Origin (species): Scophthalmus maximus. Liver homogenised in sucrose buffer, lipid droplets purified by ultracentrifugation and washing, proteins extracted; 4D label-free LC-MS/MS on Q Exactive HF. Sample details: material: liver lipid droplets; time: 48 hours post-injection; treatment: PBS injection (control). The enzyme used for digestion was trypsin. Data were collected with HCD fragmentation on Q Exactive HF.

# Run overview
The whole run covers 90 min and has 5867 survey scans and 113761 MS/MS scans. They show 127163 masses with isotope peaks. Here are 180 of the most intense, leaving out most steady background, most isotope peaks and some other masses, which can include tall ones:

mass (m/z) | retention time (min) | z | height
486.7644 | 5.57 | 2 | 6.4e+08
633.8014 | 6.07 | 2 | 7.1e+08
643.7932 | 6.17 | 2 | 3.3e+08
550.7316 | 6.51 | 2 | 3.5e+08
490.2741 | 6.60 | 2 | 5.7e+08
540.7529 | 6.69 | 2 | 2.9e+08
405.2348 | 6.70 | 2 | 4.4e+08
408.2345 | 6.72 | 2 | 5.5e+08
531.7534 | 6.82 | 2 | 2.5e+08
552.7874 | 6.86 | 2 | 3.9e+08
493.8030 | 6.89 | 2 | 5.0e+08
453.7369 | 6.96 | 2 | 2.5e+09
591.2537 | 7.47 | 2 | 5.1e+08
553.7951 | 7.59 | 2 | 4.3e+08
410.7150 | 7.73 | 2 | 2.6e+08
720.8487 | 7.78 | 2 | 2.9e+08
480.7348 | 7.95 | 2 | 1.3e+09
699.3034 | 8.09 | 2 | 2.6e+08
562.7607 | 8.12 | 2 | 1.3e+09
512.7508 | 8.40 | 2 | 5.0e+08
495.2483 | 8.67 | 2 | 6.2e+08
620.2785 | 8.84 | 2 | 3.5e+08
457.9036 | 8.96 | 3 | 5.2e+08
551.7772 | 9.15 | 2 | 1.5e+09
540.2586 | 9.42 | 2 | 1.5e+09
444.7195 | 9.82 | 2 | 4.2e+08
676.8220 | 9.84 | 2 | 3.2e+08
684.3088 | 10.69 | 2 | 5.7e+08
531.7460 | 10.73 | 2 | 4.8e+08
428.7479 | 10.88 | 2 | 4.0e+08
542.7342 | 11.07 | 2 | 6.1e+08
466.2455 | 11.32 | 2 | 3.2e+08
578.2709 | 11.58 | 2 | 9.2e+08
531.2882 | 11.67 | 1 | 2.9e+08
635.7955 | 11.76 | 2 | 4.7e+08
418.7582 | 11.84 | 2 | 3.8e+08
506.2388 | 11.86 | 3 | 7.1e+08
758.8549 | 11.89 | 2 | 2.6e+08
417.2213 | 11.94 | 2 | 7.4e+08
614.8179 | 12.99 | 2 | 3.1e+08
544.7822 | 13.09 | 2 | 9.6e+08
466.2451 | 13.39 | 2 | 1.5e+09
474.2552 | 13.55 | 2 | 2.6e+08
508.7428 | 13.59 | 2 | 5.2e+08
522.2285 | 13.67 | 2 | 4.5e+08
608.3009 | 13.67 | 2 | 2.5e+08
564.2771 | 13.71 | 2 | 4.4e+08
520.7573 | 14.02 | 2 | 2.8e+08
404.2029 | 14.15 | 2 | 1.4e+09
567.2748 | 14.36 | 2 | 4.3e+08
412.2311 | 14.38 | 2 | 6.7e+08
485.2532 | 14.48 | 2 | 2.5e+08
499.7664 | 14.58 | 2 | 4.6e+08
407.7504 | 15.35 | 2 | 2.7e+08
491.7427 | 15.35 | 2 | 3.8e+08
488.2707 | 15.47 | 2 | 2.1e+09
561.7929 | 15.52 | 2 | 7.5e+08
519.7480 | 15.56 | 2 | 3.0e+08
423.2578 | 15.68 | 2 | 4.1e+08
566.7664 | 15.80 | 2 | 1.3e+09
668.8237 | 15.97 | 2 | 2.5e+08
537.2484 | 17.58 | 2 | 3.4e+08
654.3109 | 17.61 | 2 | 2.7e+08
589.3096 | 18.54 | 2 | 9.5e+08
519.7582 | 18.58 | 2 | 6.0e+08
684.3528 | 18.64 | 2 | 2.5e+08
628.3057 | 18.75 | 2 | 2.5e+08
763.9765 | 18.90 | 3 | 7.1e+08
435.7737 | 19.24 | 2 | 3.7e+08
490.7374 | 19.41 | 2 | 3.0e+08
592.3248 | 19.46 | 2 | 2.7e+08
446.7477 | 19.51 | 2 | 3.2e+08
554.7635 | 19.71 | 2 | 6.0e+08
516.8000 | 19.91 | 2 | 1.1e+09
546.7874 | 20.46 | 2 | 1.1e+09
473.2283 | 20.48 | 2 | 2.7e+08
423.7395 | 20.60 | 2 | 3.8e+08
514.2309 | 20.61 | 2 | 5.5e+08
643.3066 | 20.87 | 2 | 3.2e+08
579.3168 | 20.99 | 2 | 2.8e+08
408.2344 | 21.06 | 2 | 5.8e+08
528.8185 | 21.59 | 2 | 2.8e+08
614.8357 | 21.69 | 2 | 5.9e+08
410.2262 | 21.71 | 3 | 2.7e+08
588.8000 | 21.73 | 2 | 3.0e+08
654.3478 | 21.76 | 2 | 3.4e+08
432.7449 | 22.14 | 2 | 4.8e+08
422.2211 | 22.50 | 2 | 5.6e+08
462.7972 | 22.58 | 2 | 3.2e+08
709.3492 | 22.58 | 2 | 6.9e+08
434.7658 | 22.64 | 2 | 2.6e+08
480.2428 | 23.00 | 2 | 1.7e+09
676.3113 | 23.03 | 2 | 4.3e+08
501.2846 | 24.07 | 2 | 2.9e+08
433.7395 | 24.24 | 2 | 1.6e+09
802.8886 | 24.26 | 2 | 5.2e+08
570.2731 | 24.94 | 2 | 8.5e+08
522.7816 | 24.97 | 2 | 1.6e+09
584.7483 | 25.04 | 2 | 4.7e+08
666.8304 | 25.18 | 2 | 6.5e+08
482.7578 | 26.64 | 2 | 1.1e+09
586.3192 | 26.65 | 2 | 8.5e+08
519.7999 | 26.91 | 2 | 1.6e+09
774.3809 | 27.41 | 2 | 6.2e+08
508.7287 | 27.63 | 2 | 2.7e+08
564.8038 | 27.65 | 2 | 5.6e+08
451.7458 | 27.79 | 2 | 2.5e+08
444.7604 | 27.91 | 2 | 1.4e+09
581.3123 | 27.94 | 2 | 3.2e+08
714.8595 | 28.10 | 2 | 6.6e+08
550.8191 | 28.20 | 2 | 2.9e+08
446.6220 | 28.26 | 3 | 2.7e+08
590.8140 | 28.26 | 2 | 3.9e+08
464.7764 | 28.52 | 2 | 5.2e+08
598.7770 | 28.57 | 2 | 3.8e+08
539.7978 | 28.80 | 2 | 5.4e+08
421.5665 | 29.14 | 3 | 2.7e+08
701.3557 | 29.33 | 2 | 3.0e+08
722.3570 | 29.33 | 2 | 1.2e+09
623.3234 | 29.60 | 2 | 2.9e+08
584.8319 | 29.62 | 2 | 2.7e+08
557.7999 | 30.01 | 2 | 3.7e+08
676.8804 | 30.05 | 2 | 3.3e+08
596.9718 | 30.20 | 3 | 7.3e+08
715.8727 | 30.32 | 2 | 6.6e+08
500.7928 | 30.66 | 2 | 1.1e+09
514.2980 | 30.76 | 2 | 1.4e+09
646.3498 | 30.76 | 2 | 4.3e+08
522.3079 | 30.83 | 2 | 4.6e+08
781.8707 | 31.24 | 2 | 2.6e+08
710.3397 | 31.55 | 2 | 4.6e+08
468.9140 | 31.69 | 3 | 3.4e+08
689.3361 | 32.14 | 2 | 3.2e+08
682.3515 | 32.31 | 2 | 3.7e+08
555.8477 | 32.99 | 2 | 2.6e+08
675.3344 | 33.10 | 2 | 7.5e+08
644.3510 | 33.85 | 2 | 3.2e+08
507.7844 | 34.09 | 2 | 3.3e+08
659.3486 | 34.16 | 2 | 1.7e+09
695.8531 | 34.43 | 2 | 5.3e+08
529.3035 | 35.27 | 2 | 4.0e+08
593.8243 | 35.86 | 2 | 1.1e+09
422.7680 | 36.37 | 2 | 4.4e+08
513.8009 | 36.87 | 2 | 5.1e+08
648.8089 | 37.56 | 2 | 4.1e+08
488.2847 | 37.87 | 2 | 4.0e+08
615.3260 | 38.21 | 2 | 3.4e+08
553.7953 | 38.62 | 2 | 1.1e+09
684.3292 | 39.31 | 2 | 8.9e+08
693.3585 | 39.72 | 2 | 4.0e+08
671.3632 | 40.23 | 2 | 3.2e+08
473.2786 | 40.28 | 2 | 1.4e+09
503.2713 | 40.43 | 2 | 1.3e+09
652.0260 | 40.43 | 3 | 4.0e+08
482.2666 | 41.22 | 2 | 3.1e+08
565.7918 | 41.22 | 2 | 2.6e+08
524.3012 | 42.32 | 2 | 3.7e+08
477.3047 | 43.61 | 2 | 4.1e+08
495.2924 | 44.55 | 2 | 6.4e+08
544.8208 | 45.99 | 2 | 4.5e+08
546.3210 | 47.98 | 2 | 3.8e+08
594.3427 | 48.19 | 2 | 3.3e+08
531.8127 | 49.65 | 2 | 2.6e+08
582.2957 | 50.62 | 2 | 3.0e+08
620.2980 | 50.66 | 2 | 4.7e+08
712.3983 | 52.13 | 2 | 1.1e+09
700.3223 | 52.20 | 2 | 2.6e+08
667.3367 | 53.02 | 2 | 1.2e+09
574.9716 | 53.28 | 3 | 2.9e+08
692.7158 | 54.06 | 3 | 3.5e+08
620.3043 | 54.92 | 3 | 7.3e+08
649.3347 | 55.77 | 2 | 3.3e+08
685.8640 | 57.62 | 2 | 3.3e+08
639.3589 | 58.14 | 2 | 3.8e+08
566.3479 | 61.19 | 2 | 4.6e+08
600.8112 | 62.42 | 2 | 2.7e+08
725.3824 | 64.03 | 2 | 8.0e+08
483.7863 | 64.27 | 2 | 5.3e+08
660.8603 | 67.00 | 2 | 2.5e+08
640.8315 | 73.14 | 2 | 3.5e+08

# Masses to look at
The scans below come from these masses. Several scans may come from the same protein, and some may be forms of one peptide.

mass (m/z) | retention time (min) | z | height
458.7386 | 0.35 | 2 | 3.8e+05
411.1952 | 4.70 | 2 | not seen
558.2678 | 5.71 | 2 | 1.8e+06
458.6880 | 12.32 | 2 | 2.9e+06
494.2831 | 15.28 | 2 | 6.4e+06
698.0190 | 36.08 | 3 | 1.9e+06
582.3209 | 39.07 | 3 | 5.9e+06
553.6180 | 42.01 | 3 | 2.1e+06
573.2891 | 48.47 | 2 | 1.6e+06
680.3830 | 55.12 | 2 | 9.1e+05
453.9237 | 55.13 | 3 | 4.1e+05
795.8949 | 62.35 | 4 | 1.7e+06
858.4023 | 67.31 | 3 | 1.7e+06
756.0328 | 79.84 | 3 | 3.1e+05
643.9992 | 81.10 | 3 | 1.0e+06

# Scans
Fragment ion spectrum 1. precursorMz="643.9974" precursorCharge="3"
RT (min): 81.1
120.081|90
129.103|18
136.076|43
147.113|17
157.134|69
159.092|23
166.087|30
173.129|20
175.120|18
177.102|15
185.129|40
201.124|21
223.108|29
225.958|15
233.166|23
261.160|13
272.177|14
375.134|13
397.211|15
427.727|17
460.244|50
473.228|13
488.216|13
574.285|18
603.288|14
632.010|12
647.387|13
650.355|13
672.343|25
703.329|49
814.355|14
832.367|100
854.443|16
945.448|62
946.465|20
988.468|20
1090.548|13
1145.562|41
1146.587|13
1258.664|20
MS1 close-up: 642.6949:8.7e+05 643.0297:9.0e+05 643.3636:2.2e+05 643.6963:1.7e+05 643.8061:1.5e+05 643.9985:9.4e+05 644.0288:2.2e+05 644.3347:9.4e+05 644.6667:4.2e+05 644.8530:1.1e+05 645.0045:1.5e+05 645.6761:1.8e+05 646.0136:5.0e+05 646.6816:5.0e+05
Possible identities: {"AIVDC(cam)IISIIEENPESK": "99%"}
Fragment annotation:
147.113 y1
460.244 y4
574.285 y5
703.329 y6
832.367 y7
945.448 y8
473.228 y8^2
1145.562 y10
1258.664 y11
185.129 b2
672.343 b6
129.103 y1-H2O
814.355 y7-H2O
854.443 b8-H2O
157.134 a2
173.129 internal IS-CO
201.124 internal IS
375.134 internal VDC(cam)
488.216 internal IVDC(cam)

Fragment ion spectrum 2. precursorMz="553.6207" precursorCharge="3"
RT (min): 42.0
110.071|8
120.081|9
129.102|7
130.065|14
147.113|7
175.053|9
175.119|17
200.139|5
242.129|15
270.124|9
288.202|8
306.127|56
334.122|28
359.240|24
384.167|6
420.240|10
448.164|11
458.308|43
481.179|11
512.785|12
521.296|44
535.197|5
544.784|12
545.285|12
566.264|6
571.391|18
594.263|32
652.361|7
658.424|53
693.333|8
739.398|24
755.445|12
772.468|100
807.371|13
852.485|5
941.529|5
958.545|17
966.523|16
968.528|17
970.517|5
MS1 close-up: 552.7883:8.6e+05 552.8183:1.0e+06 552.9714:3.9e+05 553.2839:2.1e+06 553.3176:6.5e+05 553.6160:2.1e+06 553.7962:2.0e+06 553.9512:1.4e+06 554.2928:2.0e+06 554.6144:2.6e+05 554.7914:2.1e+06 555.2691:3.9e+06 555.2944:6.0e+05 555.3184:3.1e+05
Possible identities: {"DHGGNIVNISATLGYK": "90%"}
Fragment annotation:
147.113 y1
652.361 y6
739.398 y7
852.485 y8
966.523 y9
481.179 b5
594.263 b6
693.333 b7
807.371 b8
129.102 y1-H2O
110.071 imm H
Likely co-fragmented peptide: M(ox)WNSIVALR (2+, m/z 553.29): y1 175.119, y2 288.202, b2 334.122, y3 359.240, b3 448.164, y4 458.308, b4 535.197, y5 571.391, y6 658.424, y7 772.468, y8 958.545

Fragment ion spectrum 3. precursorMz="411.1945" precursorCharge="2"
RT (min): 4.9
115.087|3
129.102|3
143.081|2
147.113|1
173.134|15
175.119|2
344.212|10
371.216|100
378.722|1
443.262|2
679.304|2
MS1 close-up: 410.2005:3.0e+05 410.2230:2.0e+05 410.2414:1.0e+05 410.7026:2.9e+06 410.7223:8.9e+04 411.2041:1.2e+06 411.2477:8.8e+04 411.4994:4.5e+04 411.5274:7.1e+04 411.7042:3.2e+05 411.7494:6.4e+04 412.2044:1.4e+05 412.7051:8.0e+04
Possible identities: {"AANDAMTK": "45%", "something else": "55%"}
Fragment annotation:
147.113 y1
679.304 y6
143.081 b2
129.102 y1-H2O
115.087 a2

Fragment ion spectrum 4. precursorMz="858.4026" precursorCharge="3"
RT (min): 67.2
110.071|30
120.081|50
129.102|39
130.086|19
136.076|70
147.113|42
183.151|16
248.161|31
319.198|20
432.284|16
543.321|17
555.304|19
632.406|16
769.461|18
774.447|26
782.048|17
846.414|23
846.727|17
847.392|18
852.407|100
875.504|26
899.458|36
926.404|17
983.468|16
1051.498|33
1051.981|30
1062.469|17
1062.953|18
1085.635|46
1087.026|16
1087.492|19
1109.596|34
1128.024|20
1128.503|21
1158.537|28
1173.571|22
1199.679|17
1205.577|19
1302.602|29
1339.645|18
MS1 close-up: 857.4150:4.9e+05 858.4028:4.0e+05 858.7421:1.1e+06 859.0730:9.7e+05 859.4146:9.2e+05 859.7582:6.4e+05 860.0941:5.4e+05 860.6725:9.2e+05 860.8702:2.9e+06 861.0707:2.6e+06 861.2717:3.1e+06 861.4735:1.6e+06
Possible identities: {"ETGLAHLC(cam)EFIEDC(cam)EHTVLATK": "99%"}
Fragment annotation:
147.113 y1
248.161 y2
319.198 y3
432.284 y4
632.406 y6
769.461 y7
1173.571 y10
1302.602 y11
846.414 y14^2
926.404 y15^2
1051.498 y17^2
1087.026 y18^2
1158.537 b10
1128.024 b19^2
129.102 y1-H2O
130.086 y1-NH3
1062.469 b18-H2O^2
852.407 prec-H2O^3
110.071 imm H
120.081 imm F

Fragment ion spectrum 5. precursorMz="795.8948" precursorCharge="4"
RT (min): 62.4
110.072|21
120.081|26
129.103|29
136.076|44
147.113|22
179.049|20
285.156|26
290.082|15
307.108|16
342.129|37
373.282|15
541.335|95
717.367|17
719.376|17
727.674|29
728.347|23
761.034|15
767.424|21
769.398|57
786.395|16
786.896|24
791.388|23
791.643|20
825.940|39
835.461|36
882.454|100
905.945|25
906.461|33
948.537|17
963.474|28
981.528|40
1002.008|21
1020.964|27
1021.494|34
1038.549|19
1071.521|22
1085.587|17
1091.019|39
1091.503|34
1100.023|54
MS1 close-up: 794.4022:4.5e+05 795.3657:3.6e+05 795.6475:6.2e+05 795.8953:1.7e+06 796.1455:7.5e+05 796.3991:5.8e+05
Possible identities: {"KGELLPEDVGTDDC(cam)LTSYTHIYSPDLLK picked at isotope +1": "99%"}
Fragment annotation:
147.113 y1
373.282 y3
835.461 y7
948.537 y8
1085.587 y9
769.398 y13^2
825.940 y14^2
905.945 y15^2
963.474 y16^2
1020.964 y17^2
1071.521 y18^2
1100.023 y19^2
541.335 b5
767.424 b7
882.454 b8
981.528 b9
1038.549 b10
129.103 y1-H2O
1091.019 y19-H2O^2
1091.503 y19-NH3^2
791.388 prec-NH3^4
342.129 internal PED
110.072 imm H
136.076 imm Y
791.643 prec-NH3^4 13C

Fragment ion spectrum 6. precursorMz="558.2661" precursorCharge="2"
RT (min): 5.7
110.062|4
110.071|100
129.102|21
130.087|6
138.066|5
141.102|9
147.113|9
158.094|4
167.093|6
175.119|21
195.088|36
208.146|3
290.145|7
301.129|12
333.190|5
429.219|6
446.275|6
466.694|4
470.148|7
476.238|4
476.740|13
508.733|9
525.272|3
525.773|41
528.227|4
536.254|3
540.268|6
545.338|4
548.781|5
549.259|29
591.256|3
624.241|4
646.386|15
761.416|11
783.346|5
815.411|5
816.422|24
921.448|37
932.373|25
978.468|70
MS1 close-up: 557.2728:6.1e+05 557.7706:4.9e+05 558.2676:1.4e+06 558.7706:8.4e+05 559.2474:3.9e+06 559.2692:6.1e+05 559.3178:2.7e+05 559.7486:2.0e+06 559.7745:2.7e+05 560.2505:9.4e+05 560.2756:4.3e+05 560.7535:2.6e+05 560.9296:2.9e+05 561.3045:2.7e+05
Possible identities: {"HGC(cam)DTVIASR": "99%"}
Fragment annotation:
175.119 y1
333.190 y3
446.275 y4
545.338 y5
646.386 y6
761.416 y7
921.448 y8
978.468 y9
195.088 b2
470.148 b4
783.346 b7
158.094 y1-NH3
167.093 a2
549.259 prec-H2O^2
110.071 imm H

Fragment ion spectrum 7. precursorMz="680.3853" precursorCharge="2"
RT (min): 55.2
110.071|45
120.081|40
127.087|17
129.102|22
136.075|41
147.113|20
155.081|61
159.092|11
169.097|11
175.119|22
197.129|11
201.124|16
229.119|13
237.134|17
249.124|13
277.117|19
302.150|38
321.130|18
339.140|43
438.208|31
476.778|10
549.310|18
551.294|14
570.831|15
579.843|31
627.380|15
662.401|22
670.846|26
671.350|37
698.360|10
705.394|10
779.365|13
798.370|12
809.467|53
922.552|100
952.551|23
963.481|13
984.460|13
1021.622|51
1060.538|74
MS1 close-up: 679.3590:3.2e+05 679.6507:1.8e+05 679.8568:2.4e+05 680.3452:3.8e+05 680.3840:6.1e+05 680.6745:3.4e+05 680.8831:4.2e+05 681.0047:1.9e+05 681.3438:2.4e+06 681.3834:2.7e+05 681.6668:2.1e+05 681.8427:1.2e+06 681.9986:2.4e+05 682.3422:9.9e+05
Possible identities: {"NSHVLFLAGVFR": "90%"}
Fragment annotation:
175.119 y1
549.310 y5
662.401 y6
809.467 y7
922.552 y8
1021.622 y9
579.843 y10^2
339.140 b3
438.208 b4
551.294 b5
698.360 b6
321.130 b3-H2O
237.134 internal HV
110.071 imm H
120.081 imm F

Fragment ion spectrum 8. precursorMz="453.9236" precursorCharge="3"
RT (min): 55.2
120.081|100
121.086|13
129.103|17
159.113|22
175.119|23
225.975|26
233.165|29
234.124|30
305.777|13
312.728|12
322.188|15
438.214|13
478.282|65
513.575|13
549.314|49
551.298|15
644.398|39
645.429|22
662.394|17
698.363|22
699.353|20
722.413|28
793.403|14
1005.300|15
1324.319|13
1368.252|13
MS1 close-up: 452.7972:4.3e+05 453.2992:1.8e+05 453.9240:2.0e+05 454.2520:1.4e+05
The same neutral mass as scan 7, in a different charge state and at about the same time. Shared peaks include that scan's b4, b5, b6, y1, y5 and y6.
Possible identities: {"NSHVLFLAGVFR": "99%"}
Fragment annotation:
175.119 y1
322.188 y2
478.282 y4
549.314 y5
662.394 y6
438.214 b4
551.298 b5
698.363 b6
120.081 imm F
121.086 imm F 13C

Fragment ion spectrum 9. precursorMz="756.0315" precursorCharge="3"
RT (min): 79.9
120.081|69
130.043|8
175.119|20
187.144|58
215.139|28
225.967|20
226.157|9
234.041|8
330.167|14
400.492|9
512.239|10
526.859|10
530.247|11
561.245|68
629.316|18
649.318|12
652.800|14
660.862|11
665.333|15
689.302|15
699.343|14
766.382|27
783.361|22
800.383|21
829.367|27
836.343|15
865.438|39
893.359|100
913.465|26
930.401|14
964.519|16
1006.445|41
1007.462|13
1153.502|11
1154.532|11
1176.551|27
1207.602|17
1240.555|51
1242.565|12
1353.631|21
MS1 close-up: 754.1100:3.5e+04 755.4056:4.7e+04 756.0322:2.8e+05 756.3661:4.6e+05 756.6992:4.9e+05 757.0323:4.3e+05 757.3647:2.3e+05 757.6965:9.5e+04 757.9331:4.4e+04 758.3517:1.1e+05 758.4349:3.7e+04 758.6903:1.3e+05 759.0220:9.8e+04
Possible identities: {"TLDEAVGNIISFLGM(ox)QPC(cam)ER": "99%"}
Fragment annotation:
175.119 y1
561.245 y4
689.302 y5
836.343 y6
893.359 y7
1006.445 y8
1240.555 y10
1353.631 y11
215.139 b2
330.167 b3
530.247 b5
629.316 b6
800.383 b8
913.465 b9
829.367 y7-CH4SO
1176.551 y10-CH4SO
512.239 b5-H2O
783.361 b8-NH3
187.144 a2
120.081 imm F

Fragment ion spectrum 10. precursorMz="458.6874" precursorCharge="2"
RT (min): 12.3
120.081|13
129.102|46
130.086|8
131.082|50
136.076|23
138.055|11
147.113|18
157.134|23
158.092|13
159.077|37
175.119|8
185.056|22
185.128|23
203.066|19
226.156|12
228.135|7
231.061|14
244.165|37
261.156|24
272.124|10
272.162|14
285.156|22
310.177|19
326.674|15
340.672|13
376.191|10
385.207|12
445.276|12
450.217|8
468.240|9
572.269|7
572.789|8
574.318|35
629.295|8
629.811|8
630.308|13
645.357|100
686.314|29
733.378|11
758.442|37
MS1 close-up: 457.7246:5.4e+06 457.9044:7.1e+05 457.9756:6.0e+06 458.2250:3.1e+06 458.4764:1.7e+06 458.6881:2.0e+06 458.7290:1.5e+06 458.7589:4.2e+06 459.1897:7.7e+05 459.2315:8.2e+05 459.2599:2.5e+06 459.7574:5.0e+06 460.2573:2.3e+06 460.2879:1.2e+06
Possible identities: {"DDGGFDYK": "99%"}
Fragment annotation:
147.113 y1
310.177 y2
572.269 y4
629.295 y5
686.314 y6
231.061 b2
129.102 y1-H2O
130.086 y1-NH3
203.066 a2
120.081 imm F
136.076 imm Y

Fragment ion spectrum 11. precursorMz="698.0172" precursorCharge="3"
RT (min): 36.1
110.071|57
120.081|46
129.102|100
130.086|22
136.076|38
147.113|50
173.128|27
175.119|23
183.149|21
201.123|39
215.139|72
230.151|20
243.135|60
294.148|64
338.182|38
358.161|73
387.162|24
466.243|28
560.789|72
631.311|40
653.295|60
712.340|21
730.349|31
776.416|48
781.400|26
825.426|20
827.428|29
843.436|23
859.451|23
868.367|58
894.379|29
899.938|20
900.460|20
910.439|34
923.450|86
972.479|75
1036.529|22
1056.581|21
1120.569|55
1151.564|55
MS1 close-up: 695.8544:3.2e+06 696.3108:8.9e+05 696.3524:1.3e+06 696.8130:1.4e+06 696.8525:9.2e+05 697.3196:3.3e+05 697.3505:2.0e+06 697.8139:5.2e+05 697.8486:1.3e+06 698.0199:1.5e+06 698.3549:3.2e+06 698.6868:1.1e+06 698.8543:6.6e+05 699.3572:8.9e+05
Possible identities: {"SLHQYTLEPLEKPFDM(ox)K": "99%"}
Fragment annotation:
147.113 y1
294.148 y2
653.295 y5
910.439 y7
1120.569 y9
560.789 y9^2
631.311 y15^3
201.123 b2
338.182 b3
466.243 b4
730.349 b6
843.436 b7
972.479 b8
129.102 y1-H2O
130.086 y1-NH3
230.151 y2-CH4SO
712.340 b6-H2O
825.426 b7-H2O
173.128 a2
215.139 internal TL
243.135 internal LE
110.071 imm H
120.081 imm F
136.076 imm Y

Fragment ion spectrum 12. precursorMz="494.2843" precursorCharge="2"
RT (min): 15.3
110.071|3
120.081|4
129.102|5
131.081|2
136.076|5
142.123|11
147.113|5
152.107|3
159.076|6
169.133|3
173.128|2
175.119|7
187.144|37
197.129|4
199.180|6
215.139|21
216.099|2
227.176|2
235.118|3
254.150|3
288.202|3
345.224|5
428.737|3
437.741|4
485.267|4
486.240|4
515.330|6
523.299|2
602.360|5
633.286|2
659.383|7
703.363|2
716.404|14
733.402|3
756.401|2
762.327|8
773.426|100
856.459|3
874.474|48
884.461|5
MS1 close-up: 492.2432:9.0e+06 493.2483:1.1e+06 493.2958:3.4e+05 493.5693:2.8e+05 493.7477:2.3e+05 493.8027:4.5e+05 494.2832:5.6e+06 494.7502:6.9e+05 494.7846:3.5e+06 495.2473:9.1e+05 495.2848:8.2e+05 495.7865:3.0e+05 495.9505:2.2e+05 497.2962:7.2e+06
Possible identities: {"ITGGGSGIGLR": "99%"}
Fragment annotation:
175.119 y1
288.202 y2
345.224 y3
515.330 y5
602.360 y6
659.383 y7
716.404 y8
773.426 y9
874.474 y10
437.741 y10^2
215.139 b2
756.401 y9-NH3
856.459 y10-H2O
428.737 y10-H2O^2
197.129 b2-H2O
254.150 b3-H2O
187.144 a2
131.081 internal TG-CO
159.076 internal TG
216.099 internal TGG

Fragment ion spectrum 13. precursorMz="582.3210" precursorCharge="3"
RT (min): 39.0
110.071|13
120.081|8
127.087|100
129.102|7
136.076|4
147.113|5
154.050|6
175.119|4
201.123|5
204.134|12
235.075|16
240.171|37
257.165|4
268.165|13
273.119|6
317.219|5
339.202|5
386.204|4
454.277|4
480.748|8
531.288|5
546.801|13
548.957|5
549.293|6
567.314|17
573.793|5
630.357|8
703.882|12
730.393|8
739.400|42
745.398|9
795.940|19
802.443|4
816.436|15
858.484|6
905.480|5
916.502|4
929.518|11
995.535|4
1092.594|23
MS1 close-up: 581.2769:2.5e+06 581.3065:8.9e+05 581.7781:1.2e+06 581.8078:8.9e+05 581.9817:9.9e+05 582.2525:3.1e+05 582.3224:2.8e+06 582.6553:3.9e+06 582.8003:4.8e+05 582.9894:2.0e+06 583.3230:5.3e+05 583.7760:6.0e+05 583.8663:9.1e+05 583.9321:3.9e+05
Possible identities: {"VPSVSSSALVSSLHM(ox)VK picked at isotope +1": "50%", "SISKDSLASNVLNATPK": "5%", "something else": "45%"}
Fragment annotation (best match):
147.113 y1
730.393 y6
916.502 y8
548.957 y16^3
129.102 y1-H2O
110.071 imm H
549.293 y16^3 13C

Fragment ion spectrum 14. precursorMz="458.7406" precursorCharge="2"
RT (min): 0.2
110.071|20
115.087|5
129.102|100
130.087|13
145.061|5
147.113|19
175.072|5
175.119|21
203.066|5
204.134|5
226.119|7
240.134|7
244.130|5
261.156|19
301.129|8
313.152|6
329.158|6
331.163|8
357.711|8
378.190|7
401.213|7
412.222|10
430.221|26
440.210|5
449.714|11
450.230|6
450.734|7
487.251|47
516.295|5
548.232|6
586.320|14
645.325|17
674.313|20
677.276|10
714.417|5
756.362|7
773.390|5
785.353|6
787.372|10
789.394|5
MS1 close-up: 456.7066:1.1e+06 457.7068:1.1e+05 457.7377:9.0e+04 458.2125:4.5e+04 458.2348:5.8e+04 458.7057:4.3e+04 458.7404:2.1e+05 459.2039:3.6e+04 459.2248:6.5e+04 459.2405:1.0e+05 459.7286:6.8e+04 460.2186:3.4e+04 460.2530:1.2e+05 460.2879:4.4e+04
Possible identities: {"SDKVPENK": "99%"}
Fragment annotation:
147.113 y1
261.156 y2
487.251 y4
244.130 y4^2
586.320 y5
714.417 y6
357.711 y6^2
203.066 b2
331.163 b3
129.102 y1-H2O
130.087 y1-NH3
313.152 b3-H2O
412.222 b4-H2O
175.072 a2
450.230 prec-NH3^2
450.734 prec-NH3^2 13C

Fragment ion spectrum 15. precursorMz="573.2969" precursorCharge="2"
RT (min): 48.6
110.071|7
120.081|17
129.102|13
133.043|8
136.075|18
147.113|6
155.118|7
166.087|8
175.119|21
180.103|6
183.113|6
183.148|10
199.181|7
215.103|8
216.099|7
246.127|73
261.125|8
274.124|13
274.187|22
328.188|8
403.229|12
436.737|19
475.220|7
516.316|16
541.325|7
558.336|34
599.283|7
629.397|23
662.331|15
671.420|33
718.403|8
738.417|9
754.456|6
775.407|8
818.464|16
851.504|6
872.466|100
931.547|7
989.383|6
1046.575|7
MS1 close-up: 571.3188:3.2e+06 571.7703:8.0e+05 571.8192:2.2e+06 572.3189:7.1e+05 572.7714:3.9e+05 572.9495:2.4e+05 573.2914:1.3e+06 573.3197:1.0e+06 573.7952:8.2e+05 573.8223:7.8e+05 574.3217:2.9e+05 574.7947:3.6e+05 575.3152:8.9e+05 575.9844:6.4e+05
Possible identities: {"C(cam)LPLC(cam)LDVR": "99%"}
Fragment annotation:
175.119 y1
274.187 y2
662.331 y5
775.407 y6
872.466 y7
436.737 y7^2
274.124 b2
133.043 a1
246.127 a2
599.283 internal PLC(cam)LD
Likely co-fragmented peptide: VDLM(ox)LGVNLR (2+, m/z 573.32): b2 215.103, b3 328.188, b4 475.220, y5 558.336, y6 671.420

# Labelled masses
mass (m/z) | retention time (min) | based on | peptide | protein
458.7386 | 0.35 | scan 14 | SDKVPENK | Coatomer subunit gamma (A0A2U9B2A7)
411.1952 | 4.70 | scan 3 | AANDAMTK (only a guess) | Peroxisomal 2,4-dienoyl-CoA reductase [(3E)-enoyl-CoA-producing] (A0A2U9CNM0), if the peptide is right
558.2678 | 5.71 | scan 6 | HGC(cam)DTVIASR | Peroxisomal 2,4-dienoyl-CoA reductase [(3E)-enoyl-CoA-producing] (A0A2U9CNM0)
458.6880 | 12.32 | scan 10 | DDGGFDYK | Coatomer subunit gamma (A0A2U9B2A7)
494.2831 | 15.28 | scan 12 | ITGGGSGIGLR | Peroxisomal 2,4-dienoyl-CoA reductase [(3E)-enoyl-CoA-producing] (A0A2U9CNM0)
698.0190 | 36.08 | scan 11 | SLHQYTLEPLEKPFDM(ox)K | Coatomer subunit gamma (A0A2U9B2A7)
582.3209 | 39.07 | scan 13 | VPSVSSSALVSSLHM(ox)VK picked at isotope +1 (only a guess) | Coatomer subunit gamma (A0A2U9B2A7), if the peptide is right
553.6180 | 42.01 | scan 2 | DHGGNIVNISATLGYK | Peroxisomal 2,4-dienoyl-CoA reductase [(3E)-enoyl-CoA-producing] (A0A2U9CNM0)
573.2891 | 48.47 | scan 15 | C(cam)LPLC(cam)LDVR | Peroxisomal 2,4-dienoyl-CoA reductase [(3E)-enoyl-CoA-producing] (A0A2U9CNM0)
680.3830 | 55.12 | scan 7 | NSHVLFLAGVFR | Coatomer subunit gamma (A0A2U9B2A7)
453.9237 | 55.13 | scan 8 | NSHVLFLAGVFR | Coatomer subunit gamma (A0A2U9B2A7)
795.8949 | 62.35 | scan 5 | KGELLPEDVGTDDC(cam)LTSYTHIYSPDLLK picked at isotope +1 | Peroxisomal 2,4-dienoyl-CoA reductase [(3E)-enoyl-CoA-producing] (A0A2U9CNM0)
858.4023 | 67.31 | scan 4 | ETGLAHLC(cam)EFIEDC(cam)EHTVLATK | Coatomer subunit gamma (A0A2U9B2A7)
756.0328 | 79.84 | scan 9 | TLDEAVGNIISFLGM(ox)QPC(cam)ER | Coatomer subunit gamma (A0A2U9B2A7)
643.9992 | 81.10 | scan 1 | AIVDC(cam)IISIIEENPESK | Coatomer subunit gamma (A0A2U9B2A7)

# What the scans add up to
- Scans 1, 4, 7, 8, 9, 10, 11 and 14: 7 peptides of Coatomer subunit gamma (SMAX5B_007819, A0A2U9B2A7). These scans cover residues 407-414, 416-454, 561-577 and 795-834 of its 873 residues. Scan 13 may belong here too.
- Scans 2, 5, 6, 12 and 15: 5 peptides of Peroxisomal 2,4-dienoyl-CoA reductase [(3E)-enoyl-CoA-producing] (F2P81_022199, A0A2U9CNM0). These scans cover residues 7-34, 40-50, 58-67, 87-95 and 162-177 of its 301 residues. Scan 3 may belong here too.